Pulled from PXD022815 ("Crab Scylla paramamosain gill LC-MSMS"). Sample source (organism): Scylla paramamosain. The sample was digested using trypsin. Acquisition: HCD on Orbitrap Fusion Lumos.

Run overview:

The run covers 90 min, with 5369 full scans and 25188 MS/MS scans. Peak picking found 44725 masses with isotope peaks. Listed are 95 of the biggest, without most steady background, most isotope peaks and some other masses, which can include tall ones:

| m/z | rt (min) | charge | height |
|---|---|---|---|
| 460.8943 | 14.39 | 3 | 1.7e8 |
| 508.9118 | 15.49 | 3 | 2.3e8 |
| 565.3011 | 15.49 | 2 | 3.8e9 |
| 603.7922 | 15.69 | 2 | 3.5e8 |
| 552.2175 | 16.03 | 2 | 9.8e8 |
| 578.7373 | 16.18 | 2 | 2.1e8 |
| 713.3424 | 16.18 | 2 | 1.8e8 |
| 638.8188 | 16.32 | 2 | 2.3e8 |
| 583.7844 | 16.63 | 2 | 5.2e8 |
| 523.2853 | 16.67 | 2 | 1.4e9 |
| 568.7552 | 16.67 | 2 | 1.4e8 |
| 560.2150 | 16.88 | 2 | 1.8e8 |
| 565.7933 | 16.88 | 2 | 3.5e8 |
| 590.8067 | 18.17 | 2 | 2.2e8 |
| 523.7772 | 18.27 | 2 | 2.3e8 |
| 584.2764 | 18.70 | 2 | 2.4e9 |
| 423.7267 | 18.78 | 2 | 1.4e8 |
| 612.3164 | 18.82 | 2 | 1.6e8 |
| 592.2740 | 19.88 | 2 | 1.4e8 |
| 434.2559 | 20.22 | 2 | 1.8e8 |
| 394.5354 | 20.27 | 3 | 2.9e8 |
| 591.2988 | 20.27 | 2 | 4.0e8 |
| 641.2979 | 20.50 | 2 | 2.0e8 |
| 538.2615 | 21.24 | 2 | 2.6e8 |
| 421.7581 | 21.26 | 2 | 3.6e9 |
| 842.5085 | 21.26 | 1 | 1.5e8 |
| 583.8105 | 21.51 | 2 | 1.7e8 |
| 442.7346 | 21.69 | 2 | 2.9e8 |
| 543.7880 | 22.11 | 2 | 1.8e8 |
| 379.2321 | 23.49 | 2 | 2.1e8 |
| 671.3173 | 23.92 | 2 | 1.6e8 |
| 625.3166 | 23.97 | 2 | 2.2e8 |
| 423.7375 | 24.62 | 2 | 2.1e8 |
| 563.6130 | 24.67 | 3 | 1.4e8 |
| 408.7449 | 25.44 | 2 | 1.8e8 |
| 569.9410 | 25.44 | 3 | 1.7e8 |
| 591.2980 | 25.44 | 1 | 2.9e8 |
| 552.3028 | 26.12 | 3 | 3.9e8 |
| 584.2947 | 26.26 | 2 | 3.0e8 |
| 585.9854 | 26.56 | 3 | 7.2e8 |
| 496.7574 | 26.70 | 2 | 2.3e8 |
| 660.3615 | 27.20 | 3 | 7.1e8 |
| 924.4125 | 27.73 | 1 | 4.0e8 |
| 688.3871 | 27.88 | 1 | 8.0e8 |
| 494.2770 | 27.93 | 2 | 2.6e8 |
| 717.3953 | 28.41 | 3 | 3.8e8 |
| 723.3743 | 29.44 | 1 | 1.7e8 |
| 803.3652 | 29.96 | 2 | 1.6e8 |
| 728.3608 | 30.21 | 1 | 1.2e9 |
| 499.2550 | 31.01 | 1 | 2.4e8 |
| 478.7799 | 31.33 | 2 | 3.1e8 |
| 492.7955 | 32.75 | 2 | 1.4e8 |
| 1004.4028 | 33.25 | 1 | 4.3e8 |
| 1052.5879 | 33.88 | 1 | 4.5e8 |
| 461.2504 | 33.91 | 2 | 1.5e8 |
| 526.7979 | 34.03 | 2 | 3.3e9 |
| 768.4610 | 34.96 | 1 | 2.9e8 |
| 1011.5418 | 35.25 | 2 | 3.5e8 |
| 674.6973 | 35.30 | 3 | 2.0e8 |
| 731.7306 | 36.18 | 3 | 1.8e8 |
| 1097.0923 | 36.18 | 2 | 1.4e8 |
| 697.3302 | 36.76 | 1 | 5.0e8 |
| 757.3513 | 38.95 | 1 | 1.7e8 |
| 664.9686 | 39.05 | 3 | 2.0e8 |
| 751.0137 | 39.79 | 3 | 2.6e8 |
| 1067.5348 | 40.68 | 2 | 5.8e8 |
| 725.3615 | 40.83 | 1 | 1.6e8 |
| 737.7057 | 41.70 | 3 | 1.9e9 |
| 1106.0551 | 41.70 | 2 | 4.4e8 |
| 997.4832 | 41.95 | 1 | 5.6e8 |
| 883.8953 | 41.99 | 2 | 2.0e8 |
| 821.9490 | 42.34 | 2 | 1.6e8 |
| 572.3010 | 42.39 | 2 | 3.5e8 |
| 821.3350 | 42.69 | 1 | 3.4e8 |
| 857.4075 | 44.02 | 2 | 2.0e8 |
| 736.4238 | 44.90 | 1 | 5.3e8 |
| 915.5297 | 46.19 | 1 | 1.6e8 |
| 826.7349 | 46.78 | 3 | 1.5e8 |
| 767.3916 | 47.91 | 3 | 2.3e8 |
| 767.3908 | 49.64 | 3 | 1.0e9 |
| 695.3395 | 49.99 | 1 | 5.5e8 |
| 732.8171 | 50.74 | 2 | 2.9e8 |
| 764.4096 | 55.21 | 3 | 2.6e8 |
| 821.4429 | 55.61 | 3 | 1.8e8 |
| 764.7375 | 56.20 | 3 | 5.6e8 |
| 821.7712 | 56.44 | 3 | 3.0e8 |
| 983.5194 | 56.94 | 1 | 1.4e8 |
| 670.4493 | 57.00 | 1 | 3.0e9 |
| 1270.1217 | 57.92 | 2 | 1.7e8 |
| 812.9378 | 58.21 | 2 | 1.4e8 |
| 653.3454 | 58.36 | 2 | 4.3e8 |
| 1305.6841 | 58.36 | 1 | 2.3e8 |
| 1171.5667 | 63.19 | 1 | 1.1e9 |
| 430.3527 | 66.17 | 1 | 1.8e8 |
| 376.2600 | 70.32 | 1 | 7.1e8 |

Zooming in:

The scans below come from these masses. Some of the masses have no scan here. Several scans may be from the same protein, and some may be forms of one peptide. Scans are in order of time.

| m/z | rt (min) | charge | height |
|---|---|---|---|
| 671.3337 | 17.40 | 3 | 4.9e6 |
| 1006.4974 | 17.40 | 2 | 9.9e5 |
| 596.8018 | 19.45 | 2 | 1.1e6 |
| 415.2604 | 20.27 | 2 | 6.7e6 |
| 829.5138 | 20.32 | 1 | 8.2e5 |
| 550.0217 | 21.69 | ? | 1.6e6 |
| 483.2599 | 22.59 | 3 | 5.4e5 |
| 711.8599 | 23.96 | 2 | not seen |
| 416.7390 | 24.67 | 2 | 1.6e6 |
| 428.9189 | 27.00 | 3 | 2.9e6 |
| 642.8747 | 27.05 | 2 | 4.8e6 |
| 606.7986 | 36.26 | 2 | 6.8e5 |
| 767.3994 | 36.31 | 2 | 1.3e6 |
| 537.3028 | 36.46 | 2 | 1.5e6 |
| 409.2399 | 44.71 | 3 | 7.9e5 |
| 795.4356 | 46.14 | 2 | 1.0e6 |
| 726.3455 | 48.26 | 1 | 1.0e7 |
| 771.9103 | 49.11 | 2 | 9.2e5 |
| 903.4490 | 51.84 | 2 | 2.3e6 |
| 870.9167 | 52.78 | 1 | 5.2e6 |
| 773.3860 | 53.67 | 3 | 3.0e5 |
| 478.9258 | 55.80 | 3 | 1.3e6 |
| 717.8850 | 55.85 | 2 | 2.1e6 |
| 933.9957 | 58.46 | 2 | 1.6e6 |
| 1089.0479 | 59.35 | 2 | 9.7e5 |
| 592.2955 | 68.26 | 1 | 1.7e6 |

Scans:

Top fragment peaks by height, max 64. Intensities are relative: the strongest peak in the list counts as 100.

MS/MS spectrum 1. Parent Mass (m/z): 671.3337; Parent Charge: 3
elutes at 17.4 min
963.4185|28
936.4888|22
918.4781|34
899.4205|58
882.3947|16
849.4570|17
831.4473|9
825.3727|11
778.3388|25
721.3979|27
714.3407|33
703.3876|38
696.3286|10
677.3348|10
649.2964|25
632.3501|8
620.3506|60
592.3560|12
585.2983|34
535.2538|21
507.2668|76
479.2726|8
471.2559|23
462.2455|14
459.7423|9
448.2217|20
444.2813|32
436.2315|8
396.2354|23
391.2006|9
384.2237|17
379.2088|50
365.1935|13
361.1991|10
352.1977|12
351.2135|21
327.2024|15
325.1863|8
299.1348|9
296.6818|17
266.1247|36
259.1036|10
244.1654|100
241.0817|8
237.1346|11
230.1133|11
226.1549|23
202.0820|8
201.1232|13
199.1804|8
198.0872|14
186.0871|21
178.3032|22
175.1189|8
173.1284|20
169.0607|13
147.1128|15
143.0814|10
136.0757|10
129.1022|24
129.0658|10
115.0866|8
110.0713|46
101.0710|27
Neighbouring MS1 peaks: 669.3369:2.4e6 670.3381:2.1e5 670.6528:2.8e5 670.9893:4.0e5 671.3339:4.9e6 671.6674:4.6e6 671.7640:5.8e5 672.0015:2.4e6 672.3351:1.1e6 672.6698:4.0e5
Leading candidate: AAVHQLTQSLGQENSGM(ox)PK
Match confidence: 0.99
Annotated peaks: 101.07 [Imm-Q]; 110.07 [Imm-H]; 115.09 [a2]; 129.10 [y1-H2O]; 143.08 [b2]; 147.11 [y1]; 173.13 [internal SL-CO]; 186.09 [internal GQ]; 201.12 [internal SL]; 202.08 [internal NS]; 226.15 [y2-H2O]; 230.11 [internal TQ]; 237.13 [internal VH]; 244.17 [y2]; 259.10 [internal NSG]; 266.12 [internal HQ]; 327.20 [y3-CH4SO]; 351.21 [a4]; 352.20 [b7-H2O^2]; 361.20 [b7^2]; 365.19 [internal VHQ]; 379.21 [b4]; 384.22 [y4-CH4SO]; 391.20 [y3]; 436.23 [internal AVHQ]; 448.22 [y4]; 459.74 [b9-H2O^2]; 471.26 [y5-CH4SO]; 479.27 [a5]; 507.27 [b5]; 535.25 [y5]; 585.30 [y6-CH4SO]; 592.36 [a6]; 620.35 [b6]; 649.30 [y6]; 703.39 [b7-H2O]; 714.34 [y7-CH4SO]; 721.40 [b7]; 778.34 [y7]; 831.45 [b8-H2O]; 849.46 [b8]; 899.42 [y9-CH4SO]; 918.48 [b9-H2O]; 936.49 [b9]; 963.42 [y9]

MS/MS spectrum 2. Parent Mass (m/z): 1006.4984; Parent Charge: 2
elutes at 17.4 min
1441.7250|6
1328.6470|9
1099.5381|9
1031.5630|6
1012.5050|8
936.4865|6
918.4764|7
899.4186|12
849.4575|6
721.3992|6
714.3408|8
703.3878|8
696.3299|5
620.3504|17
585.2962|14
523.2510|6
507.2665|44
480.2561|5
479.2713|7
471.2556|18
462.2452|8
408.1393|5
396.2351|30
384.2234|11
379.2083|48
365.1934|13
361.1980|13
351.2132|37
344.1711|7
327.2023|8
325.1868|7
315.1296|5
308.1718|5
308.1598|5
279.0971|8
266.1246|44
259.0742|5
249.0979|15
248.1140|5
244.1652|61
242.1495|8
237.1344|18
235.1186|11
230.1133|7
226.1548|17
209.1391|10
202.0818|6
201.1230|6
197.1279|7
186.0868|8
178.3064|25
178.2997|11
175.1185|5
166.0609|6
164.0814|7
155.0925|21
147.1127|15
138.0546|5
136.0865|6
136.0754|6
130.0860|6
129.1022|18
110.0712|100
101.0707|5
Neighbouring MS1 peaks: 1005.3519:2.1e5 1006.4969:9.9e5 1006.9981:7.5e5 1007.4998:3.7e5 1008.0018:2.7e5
The same neutral mass as scan 1, at another charge and at about the same time. Shared peaks include scan 1's b4, b5, b6, b7, b8, b9, y1 and y2.
Leading candidate: AAVHQLTQSLGQENSGM(ox)PK
Match confidence: 0.99
Annotated peaks: 101.07 [Imm-Q]; 110.07 [Imm-H]; 129.10 [y1-H2O]; 130.09 [y1-NH3]; 147.11 [y1]; 226.15 [y2-H2O]; 242.15 [b3]; 244.17 [y2]; 308.17 [internal AVH]; 315.13 [internal GQE]; 327.20 [y3-CH4SO]; 351.21 [a4]; 361.20 [b4-H2O]; 365.19 [internal VHQ]; 379.21 [b4]; 384.22 [y4-CH4SO]; 471.26 [y5-CH4SO]; 479.27 [a5]; 480.26 [internal HQLT]; 507.27 [b5]; 585.30 [y6-CH4SO]; 620.35 [b6]; 703.39 [b7-H2O]; 714.34 [y7-CH4SO]; 721.40 [b7]; 849.46 [b8]; 899.42 [y9-CH4SO]; 918.48 [b9-H2O]; 936.49 [b9]; 1012.51 [y10-CH4SO]; 1031.56 [b10-H2O]; 1099.54 [y11-CH4SO]; 1328.65 [y13-CH4SO]; 1441.73 [y14-CH4SO]

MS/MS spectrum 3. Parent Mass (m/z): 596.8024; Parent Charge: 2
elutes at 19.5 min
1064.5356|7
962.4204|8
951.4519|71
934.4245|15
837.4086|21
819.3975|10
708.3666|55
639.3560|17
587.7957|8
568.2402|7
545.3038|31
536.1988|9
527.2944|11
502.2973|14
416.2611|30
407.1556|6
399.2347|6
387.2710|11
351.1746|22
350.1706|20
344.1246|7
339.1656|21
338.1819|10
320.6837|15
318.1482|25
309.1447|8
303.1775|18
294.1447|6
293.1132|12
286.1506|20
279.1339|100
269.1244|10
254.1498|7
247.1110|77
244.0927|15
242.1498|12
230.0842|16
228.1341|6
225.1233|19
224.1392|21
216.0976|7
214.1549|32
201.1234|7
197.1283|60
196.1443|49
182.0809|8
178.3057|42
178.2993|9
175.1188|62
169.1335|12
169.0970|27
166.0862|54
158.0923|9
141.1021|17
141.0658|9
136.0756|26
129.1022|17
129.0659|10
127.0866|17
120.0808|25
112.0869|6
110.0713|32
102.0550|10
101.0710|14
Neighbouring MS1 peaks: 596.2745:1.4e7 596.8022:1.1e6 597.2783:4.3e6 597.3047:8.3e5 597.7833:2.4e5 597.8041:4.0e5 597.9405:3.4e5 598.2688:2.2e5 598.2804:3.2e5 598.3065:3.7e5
Leading candidate: QLNEYEIQR
Match confidence: 0.99
Annotated peaks: 101.07 [a1]; 102.06 [Imm-E]; 112.09 [Imm-R-NH3]; 136.08 [Imm-Y]; 158.09 [y1-NH3]; 175.12 [y1]; 214.15 [a2]; 224.14 [b2-H2O]; 225.12 [b2-NH3]; 242.15 [b2]; 286.15 [y2-NH3]; 303.18 [y2]; 338.18 [b3-H2O]; 339.17 [b3-NH3]; 399.23 [y3-NH3]; 407.16 [internal NEY]; 416.26 [y3]; 527.29 [y4-H2O]; 536.20 [internal NEYE]; 545.30 [y4]; 587.80 [precursor-H2O^2]; 708.37 [y5]; 819.40 [y6-H2O]; 837.41 [y6]; 934.42 [y7-NH3]; 951.45 [y7]; 1064.54 [y8]

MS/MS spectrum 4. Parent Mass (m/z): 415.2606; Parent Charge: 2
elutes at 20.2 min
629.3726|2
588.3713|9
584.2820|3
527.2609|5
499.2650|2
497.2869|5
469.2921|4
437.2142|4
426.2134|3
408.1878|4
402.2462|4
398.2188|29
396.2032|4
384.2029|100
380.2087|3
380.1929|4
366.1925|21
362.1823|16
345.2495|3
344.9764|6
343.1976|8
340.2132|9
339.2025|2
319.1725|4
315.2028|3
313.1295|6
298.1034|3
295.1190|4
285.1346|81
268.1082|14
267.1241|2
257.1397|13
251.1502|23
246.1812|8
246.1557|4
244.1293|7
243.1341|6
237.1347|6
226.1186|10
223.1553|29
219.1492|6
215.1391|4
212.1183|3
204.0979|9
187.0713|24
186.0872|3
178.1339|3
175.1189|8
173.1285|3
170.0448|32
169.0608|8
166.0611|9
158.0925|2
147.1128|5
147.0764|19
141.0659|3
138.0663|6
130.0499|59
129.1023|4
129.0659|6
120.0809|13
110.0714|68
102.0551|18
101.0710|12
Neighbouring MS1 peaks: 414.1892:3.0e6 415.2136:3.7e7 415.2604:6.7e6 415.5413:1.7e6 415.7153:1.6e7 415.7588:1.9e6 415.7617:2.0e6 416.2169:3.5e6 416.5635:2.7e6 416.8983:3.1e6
Leading candidate: GALGSVVVK
Match confidence: 0.90
Annotated peaks: 101.07 [a2]; 129.07 [b2]; 129.10 [y1-H2O]; 147.11 [y1]; 246.18 [y2]; 345.25 [y3]; 588.37 [y6]

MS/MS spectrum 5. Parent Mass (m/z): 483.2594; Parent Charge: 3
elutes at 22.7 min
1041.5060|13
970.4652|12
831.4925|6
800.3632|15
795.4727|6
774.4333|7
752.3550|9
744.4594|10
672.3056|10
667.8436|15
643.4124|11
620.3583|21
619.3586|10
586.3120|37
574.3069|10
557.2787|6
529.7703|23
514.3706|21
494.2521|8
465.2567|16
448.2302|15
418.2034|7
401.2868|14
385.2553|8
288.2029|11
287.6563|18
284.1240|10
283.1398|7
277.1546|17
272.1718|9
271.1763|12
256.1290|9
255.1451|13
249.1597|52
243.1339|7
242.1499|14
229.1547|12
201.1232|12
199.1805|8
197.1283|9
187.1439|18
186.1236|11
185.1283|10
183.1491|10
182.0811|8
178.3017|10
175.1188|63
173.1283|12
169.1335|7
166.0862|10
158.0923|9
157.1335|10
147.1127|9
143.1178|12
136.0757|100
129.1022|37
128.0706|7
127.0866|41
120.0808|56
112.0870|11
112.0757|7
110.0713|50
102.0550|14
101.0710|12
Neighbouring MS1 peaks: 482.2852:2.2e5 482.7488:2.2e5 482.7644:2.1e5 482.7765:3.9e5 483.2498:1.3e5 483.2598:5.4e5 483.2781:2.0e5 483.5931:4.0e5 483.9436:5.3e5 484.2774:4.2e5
Leading candidate: IYLAGLQDRNER
Match confidence: 0.99
Annotated peaks: 101.07 [Imm-Q]; 102.06 [Imm-E]; 112.09 [Imm-R-NH3]; 136.08 [Imm-Y]; 158.09 [y1-NH3]; 175.12 [y1]; 242.15 [internal LAG]; 249.16 [a2]; 277.15 [b2]; 287.66 [y4^2]; 418.20 [y3]; 494.25 [y8^2]; 529.77 [y9^2]; 557.28 [y4-NH3]; 574.31 [y4]; 586.31 [y10^2]; 667.84 [y11^2]; 672.31 [y5-NH3]; 800.36 [y6-NH3]; 970.47 [y8-NH3]; 1041.51 [y9-NH3]

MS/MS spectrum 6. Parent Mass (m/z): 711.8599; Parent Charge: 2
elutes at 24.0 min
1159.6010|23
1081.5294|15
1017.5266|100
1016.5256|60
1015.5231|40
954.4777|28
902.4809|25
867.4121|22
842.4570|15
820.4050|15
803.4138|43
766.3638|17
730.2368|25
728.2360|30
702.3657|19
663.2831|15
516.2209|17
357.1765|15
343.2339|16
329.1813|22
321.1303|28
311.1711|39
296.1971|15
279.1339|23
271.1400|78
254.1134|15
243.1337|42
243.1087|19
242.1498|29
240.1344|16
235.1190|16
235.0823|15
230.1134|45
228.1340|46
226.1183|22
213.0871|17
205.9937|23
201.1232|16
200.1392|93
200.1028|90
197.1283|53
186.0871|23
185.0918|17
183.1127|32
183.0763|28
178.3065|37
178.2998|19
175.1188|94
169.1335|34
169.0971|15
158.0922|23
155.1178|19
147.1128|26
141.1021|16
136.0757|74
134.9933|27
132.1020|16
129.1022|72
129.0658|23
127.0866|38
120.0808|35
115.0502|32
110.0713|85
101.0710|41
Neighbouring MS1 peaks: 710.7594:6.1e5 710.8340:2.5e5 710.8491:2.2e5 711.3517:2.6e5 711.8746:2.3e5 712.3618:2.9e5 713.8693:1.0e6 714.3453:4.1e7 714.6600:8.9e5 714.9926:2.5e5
Leading candidate: NLTQVTTEEM(ox)LK
Match confidence: 0.90
Annotated peaks: 101.07 [Imm-Q]; 129.10 [y1-H2O]; 147.11 [y1]; 200.14 [a2]; 228.13 [b2]; 311.17 [b3-H2O]; 329.18 [b3]; 343.23 [y3-CH4SO]; 702.37 [y6-CH4SO]; 766.36 [y6]; 803.41 [y7-CH4SO]; 867.41 [y7]; 902.48 [y8-CH4SO]

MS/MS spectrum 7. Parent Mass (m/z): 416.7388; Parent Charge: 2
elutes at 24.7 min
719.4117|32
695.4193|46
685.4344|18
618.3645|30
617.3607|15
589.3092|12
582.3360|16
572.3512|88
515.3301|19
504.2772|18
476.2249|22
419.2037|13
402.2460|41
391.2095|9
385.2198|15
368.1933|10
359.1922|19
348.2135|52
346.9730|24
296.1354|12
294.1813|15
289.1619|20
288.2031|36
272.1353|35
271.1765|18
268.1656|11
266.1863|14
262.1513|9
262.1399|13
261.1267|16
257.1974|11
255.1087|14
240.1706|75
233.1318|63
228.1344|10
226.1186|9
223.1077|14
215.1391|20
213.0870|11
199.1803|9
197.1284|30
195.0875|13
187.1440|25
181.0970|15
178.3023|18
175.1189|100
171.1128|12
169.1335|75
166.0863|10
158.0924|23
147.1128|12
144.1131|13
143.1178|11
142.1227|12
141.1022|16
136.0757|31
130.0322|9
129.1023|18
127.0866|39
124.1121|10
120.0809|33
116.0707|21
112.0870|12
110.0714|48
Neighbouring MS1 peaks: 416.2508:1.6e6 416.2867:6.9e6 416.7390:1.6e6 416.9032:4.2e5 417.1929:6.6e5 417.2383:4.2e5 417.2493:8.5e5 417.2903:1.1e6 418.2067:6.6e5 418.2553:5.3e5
Leading candidate: M(ox)LGILNR
Match confidence: 0.99
Annotated peaks: 112.09 [Imm-R-NH3]; 158.09 [y1-NH3]; 175.12 [y1]; 197.13 [b2-CH4SO]; 233.13 [a2]; 261.13 [b2]; 272.14 [y2-NH3]; 289.16 [y2]; 385.22 [y3-NH3]; 402.25 [y3]; 515.33 [y4]; 572.35 [y5]; 685.43 [y6]

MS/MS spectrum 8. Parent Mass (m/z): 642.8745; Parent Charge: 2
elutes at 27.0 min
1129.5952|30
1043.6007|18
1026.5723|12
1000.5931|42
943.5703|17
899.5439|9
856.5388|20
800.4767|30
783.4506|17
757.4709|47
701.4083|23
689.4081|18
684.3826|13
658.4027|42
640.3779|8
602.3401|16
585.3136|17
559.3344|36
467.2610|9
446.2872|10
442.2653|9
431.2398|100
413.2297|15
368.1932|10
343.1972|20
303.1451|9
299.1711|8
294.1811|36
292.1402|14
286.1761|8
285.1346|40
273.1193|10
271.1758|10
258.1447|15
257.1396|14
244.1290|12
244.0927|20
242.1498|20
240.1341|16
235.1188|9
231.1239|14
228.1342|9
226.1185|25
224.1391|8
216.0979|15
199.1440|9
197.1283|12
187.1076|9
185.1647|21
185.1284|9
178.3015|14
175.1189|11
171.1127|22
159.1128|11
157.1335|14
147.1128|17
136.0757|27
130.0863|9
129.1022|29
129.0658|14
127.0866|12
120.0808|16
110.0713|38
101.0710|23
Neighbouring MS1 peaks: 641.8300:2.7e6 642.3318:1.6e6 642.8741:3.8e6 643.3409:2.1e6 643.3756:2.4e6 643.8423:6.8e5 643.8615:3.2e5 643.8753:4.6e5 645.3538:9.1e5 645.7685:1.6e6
Relative to scan 4, the neutral mass is about 455.23 Da heavier. The peaks in common include scan 4's b2 and y1. Shifted by that mass: scan 4's y2 to 701.41 (y5 here), y3 to 800.48 (y6 here), y6 to 1043.60 (y9 here).
Leading candidate: GALGSVVVK(carb)HFK
Match confidence: 0.90
Annotated peaks: 101.07 [a2]; 110.07 [Imm-H]; 120.08 [Imm-F]; 129.07 [b2]; 129.10 [y1-H2O]; 130.09 [y1-NH3]; 147.11 [y1]; 224.14 [b3-H2O]; 226.12 [internal GSV-H2O]; 240.13 [internal LGS-H2O]; 242.15 [b3]; 244.13 [internal GSV]; 258.14 [internal LGS]; 271.18 [a4]; 286.18 [internal SVV]; 294.18 [y2]; 299.17 [b4]; 343.20 [internal GSVV]; 368.19 [b5-H2O]; 413.23 [y3-H2O]; 431.24 [y3]; 467.26 [b6-H2O]; 585.31 [y4-NH3]; 602.34 [y4]; 684.38 [y5-NH3]; 701.41 [y5]; 783.45 [y6-NH3]; 800.48 [y6]; 899.54 [y7]; 1026.57 [y9-NH3]; 1043.60 [y9]

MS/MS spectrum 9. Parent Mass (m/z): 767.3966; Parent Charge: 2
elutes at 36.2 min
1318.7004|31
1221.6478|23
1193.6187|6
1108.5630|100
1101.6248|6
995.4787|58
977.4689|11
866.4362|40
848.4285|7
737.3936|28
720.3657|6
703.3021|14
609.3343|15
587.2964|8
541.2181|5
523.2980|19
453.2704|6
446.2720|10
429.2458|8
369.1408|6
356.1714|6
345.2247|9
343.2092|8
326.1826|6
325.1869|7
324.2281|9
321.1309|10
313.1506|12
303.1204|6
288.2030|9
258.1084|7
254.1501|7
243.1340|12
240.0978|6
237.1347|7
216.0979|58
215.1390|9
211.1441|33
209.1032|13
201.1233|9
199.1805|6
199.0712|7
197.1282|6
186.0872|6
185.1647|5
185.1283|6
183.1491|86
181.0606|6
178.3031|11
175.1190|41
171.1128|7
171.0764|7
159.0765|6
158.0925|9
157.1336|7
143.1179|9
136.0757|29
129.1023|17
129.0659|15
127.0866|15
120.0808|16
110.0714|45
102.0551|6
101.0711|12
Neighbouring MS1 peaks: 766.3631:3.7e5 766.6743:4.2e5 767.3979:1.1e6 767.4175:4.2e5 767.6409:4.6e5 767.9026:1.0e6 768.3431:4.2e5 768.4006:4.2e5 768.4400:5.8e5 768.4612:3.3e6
Leading candidate: TNPILEEQYTGLR
Match confidence: 0.99
Annotated peaks: 101.07 [Imm-Q]; 102.06 [Imm-E]; 136.08 [Imm-Y]; 143.12 [internal GL-CO]; 158.09 [y1-NH3]; 159.08 [internal TG]; 171.11 [internal GL]; 175.12 [y1]; 183.15 [internal PI-CO]; 199.07 [b2-NH3]; 211.14 [internal PI]; 215.14 [internal LE-CO]; 216.10 [b2]; 240.10 [internal EQ-H2O]; 243.13 [internal LE]; 258.11 [internal EQ]; 288.20 [y2]; 313.15 [b3]; 324.23 [internal PIL]; 325.19 [internal NPI]; 345.22 [y3]; 429.25 [y4-NH3]; 446.27 [y4]; 453.27 [internal PILE]; 609.33 [y5]; 720.37 [y6-NH3]; 737.39 [y6]; 848.43 [y7-H2O]; 866.44 [y7]; 977.47 [y8-H2O]; 995.48 [y8]; 1108.56 [y9]; 1221.65 [y10]; 1318.70 [y11]

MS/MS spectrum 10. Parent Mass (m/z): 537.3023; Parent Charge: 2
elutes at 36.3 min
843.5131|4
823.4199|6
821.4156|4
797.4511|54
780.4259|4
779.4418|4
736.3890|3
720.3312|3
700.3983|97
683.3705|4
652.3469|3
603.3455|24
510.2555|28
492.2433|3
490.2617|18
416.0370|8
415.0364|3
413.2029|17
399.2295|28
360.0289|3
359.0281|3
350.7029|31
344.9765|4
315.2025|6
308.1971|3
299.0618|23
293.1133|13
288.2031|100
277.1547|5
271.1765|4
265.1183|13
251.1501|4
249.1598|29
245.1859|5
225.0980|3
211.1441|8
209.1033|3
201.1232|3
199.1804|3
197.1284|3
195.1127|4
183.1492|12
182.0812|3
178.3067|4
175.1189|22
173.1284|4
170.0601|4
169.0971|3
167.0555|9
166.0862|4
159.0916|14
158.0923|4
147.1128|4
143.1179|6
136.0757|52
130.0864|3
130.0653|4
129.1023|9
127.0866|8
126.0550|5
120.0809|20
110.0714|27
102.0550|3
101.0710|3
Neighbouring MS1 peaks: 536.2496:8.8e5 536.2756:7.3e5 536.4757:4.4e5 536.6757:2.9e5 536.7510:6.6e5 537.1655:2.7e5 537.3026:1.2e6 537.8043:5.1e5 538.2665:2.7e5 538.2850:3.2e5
Leading candidate: LYPPLSDIR
Match confidence: 0.99
Annotated peaks: 136.08 [Imm-Y]; 158.09 [y1-NH3]; 173.13 [internal LS-CO]; 175.12 [y1]; 183.15 [internal PL-CO]; 195.11 [internal PP]; 201.12 [internal LS]; 211.14 [internal PL]; 249.16 [a2]; 271.18 [y2-NH3]; 277.15 [b2]; 288.20 [y2]; 308.20 [internal PPL]; 350.70 [y6^2]; 399.23 [y7^2]; 413.20 [internal PLSD]; 490.26 [y4]; 510.26 [internal PPLSD]; 603.35 [y5]; 683.37 [y6-NH3]; 700.40 [y6]; 779.44 [y7-H2O]; 780.43 [y7-NH3]; 797.45 [y7]

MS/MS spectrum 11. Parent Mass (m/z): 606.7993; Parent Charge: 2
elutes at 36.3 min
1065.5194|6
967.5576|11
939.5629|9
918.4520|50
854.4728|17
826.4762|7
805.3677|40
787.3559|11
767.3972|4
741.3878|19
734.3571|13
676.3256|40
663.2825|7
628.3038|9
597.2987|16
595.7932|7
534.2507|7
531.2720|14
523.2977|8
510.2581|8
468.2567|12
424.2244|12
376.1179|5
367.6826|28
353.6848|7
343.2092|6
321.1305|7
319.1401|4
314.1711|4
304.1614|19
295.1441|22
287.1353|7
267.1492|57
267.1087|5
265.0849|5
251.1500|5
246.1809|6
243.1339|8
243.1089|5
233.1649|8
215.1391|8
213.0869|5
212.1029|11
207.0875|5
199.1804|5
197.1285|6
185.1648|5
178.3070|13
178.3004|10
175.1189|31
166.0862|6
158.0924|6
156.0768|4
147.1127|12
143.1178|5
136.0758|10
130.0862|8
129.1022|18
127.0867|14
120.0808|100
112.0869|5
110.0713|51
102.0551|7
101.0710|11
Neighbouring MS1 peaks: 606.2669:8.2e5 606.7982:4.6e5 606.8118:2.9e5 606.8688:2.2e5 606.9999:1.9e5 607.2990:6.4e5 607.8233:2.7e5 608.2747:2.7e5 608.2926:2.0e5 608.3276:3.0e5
Leading candidate: FFLEAATEER
Match confidence: 0.99
Annotated peaks: 102.06 [Imm-E]; 112.09 [Imm-R-NH3]; 120.08 [Imm-F]; 158.09 [y1-NH3]; 175.12 [y1]; 215.14 [internal LE-CO]; 243.13 [internal LE]; 267.15 [a2]; 287.14 [y2-NH3]; 295.14 [b2]; 304.16 [y2]; 314.17 [internal LEA]; 534.25 [y4]; 676.33 [y6]; 787.36 [y7-H2O]; 805.37 [y7]; 918.45 [y8]; 1065.52 [y9]
Probably co-isolated: DRNIELILVK (2+, m/z 606.87): 147.11 [y1]; 246.18 [y2]; 628.30 [b5]; 741.39 [b6]; 854.47 [b7]; 967.56 [b8]

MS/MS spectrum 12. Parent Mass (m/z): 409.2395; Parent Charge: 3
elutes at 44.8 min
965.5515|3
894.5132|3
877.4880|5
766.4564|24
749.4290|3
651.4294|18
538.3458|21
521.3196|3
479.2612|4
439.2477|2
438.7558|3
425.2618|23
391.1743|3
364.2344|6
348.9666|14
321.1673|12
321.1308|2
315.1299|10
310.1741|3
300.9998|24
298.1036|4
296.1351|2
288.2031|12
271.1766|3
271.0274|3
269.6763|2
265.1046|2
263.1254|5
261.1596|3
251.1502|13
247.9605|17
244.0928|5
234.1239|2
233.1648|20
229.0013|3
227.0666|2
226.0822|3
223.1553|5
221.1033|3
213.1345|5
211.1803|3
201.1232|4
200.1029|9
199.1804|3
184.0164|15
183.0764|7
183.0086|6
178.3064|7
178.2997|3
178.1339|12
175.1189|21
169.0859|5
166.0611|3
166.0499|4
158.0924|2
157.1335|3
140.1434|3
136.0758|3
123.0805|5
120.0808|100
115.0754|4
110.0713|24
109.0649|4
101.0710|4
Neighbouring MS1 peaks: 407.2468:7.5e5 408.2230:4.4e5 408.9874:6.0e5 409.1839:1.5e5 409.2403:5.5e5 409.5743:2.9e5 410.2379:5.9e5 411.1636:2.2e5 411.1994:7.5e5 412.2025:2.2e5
Leading candidate: FLAQDILHLR
Match confidence: 0.99
Annotated peaks: 101.07 [Imm-Q]; 110.07 [Imm-H]; 120.08 [Imm-F]; 158.09 [y1-NH3]; 175.12 [y1]; 200.10 [internal AQ]; 213.13 [y3^2]; 223.16 [internal LH-CO]; 233.16 [a2]; 244.09 [internal QD]; 251.15 [internal LH]; 261.16 [b2]; 269.68 [y4^2]; 271.18 [y2-NH3]; 288.20 [y2]; 315.13 [internal AQD]; 364.23 [internal ILH]; 425.26 [y3]; 438.76 [y7-H2O^2]; 439.25 [y7-NH3^2]; 479.26 [internal DILH]; 521.32 [y4-NH3]; 538.35 [y4]; 651.43 [y5]; 749.43 [y6-NH3]; 766.46 [y6]; 877.49 [y7-NH3]; 894.51 [y7]; 965.55 [y8]

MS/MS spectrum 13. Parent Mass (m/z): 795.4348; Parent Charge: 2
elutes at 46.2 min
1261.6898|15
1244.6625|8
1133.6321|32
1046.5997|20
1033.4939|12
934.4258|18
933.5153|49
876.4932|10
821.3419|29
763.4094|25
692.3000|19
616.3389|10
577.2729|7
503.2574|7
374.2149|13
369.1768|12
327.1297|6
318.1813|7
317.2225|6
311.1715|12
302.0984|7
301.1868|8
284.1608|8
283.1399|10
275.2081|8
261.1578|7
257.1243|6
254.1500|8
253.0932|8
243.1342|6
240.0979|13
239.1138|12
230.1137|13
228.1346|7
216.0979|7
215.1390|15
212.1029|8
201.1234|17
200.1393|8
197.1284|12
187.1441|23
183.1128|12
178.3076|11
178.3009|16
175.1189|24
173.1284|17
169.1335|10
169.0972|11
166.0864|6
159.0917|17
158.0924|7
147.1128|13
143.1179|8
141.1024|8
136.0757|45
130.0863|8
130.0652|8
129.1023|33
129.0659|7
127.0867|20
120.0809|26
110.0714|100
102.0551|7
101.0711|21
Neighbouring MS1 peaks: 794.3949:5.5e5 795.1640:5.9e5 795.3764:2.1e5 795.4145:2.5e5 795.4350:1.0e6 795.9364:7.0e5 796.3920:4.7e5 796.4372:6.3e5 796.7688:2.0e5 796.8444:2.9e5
Leading candidate: VTQQSLGIFLEQAR
Match confidence: 0.99
Annotated peaks: 101.07 [Imm-Q]; 102.06 [Imm-E]; 120.08 [Imm-F]; 158.09 [y1-NH3]; 173.13 [a2]; 175.12 [y1]; 183.11 [b2-H2O]; 201.12 [b2]; 301.19 [a3]; 311.17 [b3-H2O]; 318.18 [internal GIF]; 374.21 [y3]; 503.26 [y4]; 616.34 [y5]; 763.41 [y6]; 876.49 [y7]; 933.52 [y8]; 1046.60 [y9]; 1133.63 [y10]; 1244.66 [y11-NH3]; 1261.69 [y11]

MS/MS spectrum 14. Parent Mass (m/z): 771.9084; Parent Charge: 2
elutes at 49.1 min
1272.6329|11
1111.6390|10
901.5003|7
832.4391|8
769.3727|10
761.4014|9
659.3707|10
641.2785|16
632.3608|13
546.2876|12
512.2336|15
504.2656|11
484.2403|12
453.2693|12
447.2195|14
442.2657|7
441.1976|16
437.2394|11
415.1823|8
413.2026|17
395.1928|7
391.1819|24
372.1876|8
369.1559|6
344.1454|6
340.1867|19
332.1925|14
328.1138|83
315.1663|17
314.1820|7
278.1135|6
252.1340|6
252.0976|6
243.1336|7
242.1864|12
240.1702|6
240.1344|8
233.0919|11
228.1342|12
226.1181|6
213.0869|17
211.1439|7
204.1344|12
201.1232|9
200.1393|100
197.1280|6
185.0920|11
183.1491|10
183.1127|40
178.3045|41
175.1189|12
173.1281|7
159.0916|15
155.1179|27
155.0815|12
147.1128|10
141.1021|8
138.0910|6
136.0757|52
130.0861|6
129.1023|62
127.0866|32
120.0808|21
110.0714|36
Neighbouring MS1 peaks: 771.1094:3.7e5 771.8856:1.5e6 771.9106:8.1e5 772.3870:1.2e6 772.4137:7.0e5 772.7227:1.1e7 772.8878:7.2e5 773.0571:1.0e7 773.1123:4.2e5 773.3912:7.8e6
Leading candidate: YNGPPLEILVDQGK
Match confidence: 0.99
Annotated peaks: 129.10 [y1-H2O]; 130.09 [y1-NH3]; 136.08 [Imm-Y]; 147.11 [y1]; 204.13 [y2]; 278.11 [b2]; 314.18 [y3-H2O]; 315.17 [y3-NH3]; 332.19 [y3]; 447.22 [y4]; 546.29 [y5]; 659.37 [y6]; 901.50 [y8]; 1111.64 [y10]

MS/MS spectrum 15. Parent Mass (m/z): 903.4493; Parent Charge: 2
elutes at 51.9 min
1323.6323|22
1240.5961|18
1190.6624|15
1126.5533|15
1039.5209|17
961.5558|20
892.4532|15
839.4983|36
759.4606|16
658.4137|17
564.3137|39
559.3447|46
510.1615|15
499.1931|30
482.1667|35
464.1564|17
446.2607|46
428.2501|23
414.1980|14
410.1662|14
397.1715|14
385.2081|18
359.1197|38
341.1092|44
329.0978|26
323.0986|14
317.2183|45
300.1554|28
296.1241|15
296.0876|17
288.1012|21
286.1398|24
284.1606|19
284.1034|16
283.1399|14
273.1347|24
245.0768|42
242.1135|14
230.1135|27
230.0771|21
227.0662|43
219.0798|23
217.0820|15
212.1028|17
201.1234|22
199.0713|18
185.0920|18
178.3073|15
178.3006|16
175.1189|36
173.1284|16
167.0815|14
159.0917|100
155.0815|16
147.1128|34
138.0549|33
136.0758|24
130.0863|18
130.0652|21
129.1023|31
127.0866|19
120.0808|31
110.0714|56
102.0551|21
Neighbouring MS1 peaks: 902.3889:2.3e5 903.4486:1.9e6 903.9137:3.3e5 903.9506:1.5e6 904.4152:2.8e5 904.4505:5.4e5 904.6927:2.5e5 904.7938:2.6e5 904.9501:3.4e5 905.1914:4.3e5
Leading candidate: EDNWATQTTTVIEGLK
Match confidence: 0.99
Annotated peaks: 102.06 [a1]; 129.10 [y1-H2O]; 130.09 [y1-NH3]; 147.11 [y1]; 159.09 [Imm-W]; 217.08 [a2]; 227.07 [b2-H2O]; 245.08 [b2]; 300.16 [internal IEG]; 317.22 [y3]; 341.11 [b3-H2O]; 359.12 [b3]; 428.25 [y4-H2O]; 446.26 [y4]; 559.34 [y5]; 658.41 [y6]; 759.46 [y7]; 961.56 [y9]; 1190.66 [y11]
Probably co-isolated: AM(ox)SIM(ox)NSFVNDIFER (2+, m/z 903.41): 175.12 [y1]; 219.08 [b2]; 564.31 [y4]; 892.45 [y7]; 1039.52 [y8]; 1126.55 [y9]; 1240.60 [y10]

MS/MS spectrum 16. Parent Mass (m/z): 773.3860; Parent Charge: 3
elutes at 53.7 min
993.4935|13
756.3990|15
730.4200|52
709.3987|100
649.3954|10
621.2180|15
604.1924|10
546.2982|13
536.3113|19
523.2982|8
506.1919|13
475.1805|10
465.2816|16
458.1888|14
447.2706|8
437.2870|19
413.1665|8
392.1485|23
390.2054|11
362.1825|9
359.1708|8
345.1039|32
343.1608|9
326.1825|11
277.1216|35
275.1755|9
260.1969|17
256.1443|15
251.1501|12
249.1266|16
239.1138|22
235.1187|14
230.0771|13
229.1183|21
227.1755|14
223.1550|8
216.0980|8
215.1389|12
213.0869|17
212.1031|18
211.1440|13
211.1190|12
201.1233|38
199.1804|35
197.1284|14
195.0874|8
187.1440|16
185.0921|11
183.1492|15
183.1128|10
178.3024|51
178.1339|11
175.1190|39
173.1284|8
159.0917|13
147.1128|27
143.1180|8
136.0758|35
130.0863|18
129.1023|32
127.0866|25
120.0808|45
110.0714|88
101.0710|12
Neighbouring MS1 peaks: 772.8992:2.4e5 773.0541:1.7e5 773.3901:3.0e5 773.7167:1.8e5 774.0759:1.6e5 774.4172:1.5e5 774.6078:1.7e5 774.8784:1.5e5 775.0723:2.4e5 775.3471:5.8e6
Leading candidate: unknown

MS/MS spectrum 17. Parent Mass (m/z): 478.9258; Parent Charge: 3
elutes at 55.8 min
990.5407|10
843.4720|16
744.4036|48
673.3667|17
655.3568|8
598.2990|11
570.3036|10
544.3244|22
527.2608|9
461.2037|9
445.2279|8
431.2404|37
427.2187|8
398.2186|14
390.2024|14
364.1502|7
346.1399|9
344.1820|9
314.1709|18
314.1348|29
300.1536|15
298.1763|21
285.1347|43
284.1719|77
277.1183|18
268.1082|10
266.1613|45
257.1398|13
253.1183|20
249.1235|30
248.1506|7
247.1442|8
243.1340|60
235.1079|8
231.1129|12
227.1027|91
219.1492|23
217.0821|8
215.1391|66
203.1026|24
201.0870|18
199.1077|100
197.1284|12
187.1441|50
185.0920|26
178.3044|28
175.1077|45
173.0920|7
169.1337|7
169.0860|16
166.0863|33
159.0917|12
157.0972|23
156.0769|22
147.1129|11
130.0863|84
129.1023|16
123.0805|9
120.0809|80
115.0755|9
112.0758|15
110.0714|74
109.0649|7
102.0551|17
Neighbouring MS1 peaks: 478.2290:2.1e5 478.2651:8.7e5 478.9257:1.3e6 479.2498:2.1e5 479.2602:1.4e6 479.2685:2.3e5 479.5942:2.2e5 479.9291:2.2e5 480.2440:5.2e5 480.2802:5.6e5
Leading candidate: TTLEFVAELFHK
Match confidence: 0.99
Annotated peaks: 102.06 [Imm-E]; 110.07 [Imm-H]; 120.08 [Imm-F]; 129.10 [y1-H2O]; 130.09 [y1-NH3]; 147.11 [y1]; 175.11 [a2]; 185.09 [b2-H2O]; 203.10 [b2]; 266.16 [y2-H2O]; 284.17 [y2]; 298.18 [b3-H2O]; 300.15 [internal VAE]; 314.17 [internal AEL]; 344.18 [internal TLE]; 390.20 [internal LEF]; 398.22 [internal LFH]; 427.22 [b4-H2O]; 431.24 [y3]; 445.23 [b4]; 527.26 [internal ELFH]; 544.32 [y4]; 655.36 [y5-H2O]; 673.37 [y5]; 744.40 [y6]; 843.47 [y7]; 990.54 [y8]

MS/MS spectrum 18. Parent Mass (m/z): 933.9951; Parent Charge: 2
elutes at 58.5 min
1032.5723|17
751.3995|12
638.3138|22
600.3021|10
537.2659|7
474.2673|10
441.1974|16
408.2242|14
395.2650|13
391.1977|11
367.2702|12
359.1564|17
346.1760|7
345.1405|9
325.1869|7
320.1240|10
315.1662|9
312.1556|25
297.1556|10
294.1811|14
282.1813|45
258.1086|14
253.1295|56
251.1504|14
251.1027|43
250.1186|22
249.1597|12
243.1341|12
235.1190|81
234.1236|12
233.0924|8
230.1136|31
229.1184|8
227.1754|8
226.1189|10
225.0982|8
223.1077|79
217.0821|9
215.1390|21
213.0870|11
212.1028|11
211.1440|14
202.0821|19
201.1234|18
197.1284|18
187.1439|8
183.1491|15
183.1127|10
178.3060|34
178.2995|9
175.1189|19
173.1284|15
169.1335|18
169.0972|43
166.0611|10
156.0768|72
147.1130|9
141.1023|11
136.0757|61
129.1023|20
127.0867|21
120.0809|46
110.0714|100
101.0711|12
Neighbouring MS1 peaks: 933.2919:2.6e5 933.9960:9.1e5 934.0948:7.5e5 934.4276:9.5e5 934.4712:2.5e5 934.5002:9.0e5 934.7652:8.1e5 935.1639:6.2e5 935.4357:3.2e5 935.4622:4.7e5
Leading candidate: SYITQELPAIITENFK
Match confidence: 0.98
Annotated peaks: 101.07 [Imm-Q]; 120.08 [Imm-F]; 129.10 [y1-H2O]; 136.08 [Imm-Y]; 147.11 [y1]; 223.11 [a2]; 233.09 [b2-H2O]; 251.10 [b2]; 282.18 [internal LPA]; 294.18 [y2]; 345.14 [internal TEN]; 346.18 [b3-H2O]; 359.16 [internal TQE]; 391.20 [y3-NH3]; 395.27 [internal LPAI]; 408.22 [y3]; 537.27 [y4]; 638.31 [y5]; 751.40 [y6]; 1032.57 [y9]

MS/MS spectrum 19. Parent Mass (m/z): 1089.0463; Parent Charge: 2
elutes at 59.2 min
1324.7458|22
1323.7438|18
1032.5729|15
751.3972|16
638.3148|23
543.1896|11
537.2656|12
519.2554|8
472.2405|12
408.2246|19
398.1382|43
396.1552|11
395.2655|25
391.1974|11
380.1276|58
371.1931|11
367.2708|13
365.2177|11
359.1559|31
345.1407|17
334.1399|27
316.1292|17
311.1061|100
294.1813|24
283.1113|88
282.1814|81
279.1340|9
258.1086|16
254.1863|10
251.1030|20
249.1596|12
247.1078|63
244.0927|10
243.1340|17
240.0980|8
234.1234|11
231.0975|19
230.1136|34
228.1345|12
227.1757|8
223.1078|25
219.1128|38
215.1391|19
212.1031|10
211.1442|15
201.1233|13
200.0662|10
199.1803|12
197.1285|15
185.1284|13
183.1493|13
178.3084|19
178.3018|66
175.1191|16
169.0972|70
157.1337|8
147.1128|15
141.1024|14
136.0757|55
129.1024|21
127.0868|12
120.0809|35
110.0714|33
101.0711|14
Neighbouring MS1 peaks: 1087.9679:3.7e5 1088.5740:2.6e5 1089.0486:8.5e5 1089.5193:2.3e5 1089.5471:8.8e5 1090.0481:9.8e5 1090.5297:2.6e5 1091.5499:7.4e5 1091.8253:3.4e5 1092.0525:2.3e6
Against scan 18, the neutral mass is about 310.10 Da heavier. The peaks in common include scan 18's y1, y2, y3, y4, y5, y6 and y9.
Leading candidate: M(ox)YSYITQELPAIITENFK
Match confidence: 0.99
Annotated peaks: 101.07 [Imm-Q]; 120.08 [Imm-F]; 129.10 [y1-H2O]; 136.08 [Imm-Y]; 147.11 [y1]; 247.11 [b2-CH4SO]; 282.18 [internal LPA]; 283.11 [a2]; 294.18 [y2]; 311.11 [b2]; 334.14 [b3-CH4SO]; 345.14 [internal TEN]; 359.16 [internal TQE]; 371.19 [internal QEL]; 380.13 [b3-H2O]; 391.20 [y3-NH3]; 395.27 [internal LPAI]; 398.14 [b3]; 408.22 [y3]; 472.24 [internal ITQE]; 519.26 [y4-H2O]; 537.27 [y4]; 543.19 [b4-H2O]; 638.31 [y5]; 751.40 [y6]; 1032.57 [y9]

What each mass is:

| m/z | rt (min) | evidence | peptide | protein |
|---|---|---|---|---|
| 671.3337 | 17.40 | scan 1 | AAVHQLTQSLGQENSGM(ox)PK | Dihydropteridine reductase (A0AAW0UAF1) |
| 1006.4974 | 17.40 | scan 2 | AAVHQLTQSLGQENSGM(ox)PK | Dihydropteridine reductase (A0AAW0UAF1) |
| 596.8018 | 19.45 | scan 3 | QLNEYEIQR | RRM domain-containing protein (A0AAW0UPR3) |
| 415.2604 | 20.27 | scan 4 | GALGSVVVK | Dihydropteridine reductase (A0AAW0UAF1) |
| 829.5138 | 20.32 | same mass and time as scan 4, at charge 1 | GALGSVVVK | Dihydropteridine reductase (A0AAW0UAF1) |
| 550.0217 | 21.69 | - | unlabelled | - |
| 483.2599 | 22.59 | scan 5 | IYLAGLQDRNER | Malic enzyme (A0AAW0SV84) |
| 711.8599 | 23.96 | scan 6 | NLTQVTTEEM(ox)LK | RRM domain-containing protein (A0AAW0UPR3) |
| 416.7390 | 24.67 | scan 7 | M(ox)LGILNR | MIF4G domain-containing protein (A0AAW0U310) |
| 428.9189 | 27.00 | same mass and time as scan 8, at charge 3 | GALGSVVVK(carb)HFK | Dihydropteridine reductase (A0AAW0UAF1) |
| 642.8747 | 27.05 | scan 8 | GALGSVVVK(carb)HFK | Dihydropteridine reductase (A0AAW0UAF1) |
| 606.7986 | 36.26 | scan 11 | FFLEAATEER | Ferritin (A0AAW0UX55) |
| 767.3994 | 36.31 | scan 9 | TNPILEEQYTGLR | Ferritin (A0AAW0UX55) |
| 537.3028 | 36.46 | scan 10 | LYPPLSDIR | Malic enzyme (A0AAW0SV84) |
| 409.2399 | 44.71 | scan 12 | FLAQDILHLR | MIF4G domain-containing protein (A0AAW0U310) |
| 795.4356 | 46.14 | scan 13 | VTQQSLGIFLEQAR | MIF4G domain-containing protein (A0AAW0U310) |
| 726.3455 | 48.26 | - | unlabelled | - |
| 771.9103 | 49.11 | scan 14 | YNGPPLEILVDQGK | S-formylglutathione hydrolase (A0AAW0SKI5) |
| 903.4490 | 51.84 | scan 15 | EDNWATQTTTVIEGLK | Dihydropteridine reductase (A0AAW0UAF1) |
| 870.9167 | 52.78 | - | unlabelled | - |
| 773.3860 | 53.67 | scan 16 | unlabelled | - |
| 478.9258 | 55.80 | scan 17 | TTLEFVAELFHK | Dihydropteridine reductase (A0AAW0UAF1) |
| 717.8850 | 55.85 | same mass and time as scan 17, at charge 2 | TTLEFVAELFHK | Dihydropteridine reductase (A0AAW0UAF1) |
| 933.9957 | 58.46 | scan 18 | SYITQELPAIITENFK | S-formylglutathione hydrolase (A0AAW0SKI5) |
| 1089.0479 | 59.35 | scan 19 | M(ox)YSYITQELPAIITENFK | S-formylglutathione hydrolase (A0AAW0SKI5) |
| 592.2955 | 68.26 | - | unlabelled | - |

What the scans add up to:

- Scans 1, 2, 4, 8, 15 and 17: 5 peptides of Dihydropteridine reductase (O3P69_005204, A0AAW0UAF1). These scans cover residues 44-55, 81-96, 179-197 and 227-238 of its 267 residues.
- Scans 3 and 6: 2 peptides of RRM domain-containing protein (O3P69_001046, A0AAW0UPR3). These scans cover residues 277-285 and 399-410 of its 682 residues.
- Scans 5 and 10: 2 peptides of Malic enzyme (O3P69_009374, A0AAW0SV84). These scans cover residues 107-118 and 534-542 of its 607 residues.
- Scans 7, 12 and 13: 3 peptides of MIF4G domain-containing protein (O3P69_006353, A0AAW0U310). These scans cover residues 42-62 and 232-241 of its 263 residues.
- Scans 9 and 11: 2 peptides of Ferritin (O3P69_000403, A0AAW0UX55). These scans cover residues 103-112 and 200-212 of its 249 residues.
- Scans 14, 18 and 19: 3 peptides of S-formylglutathione hydrolase (O3P69_008535, A0AAW0SKI5). These scans cover residues 152-169 and 244-257 of its 315 residues.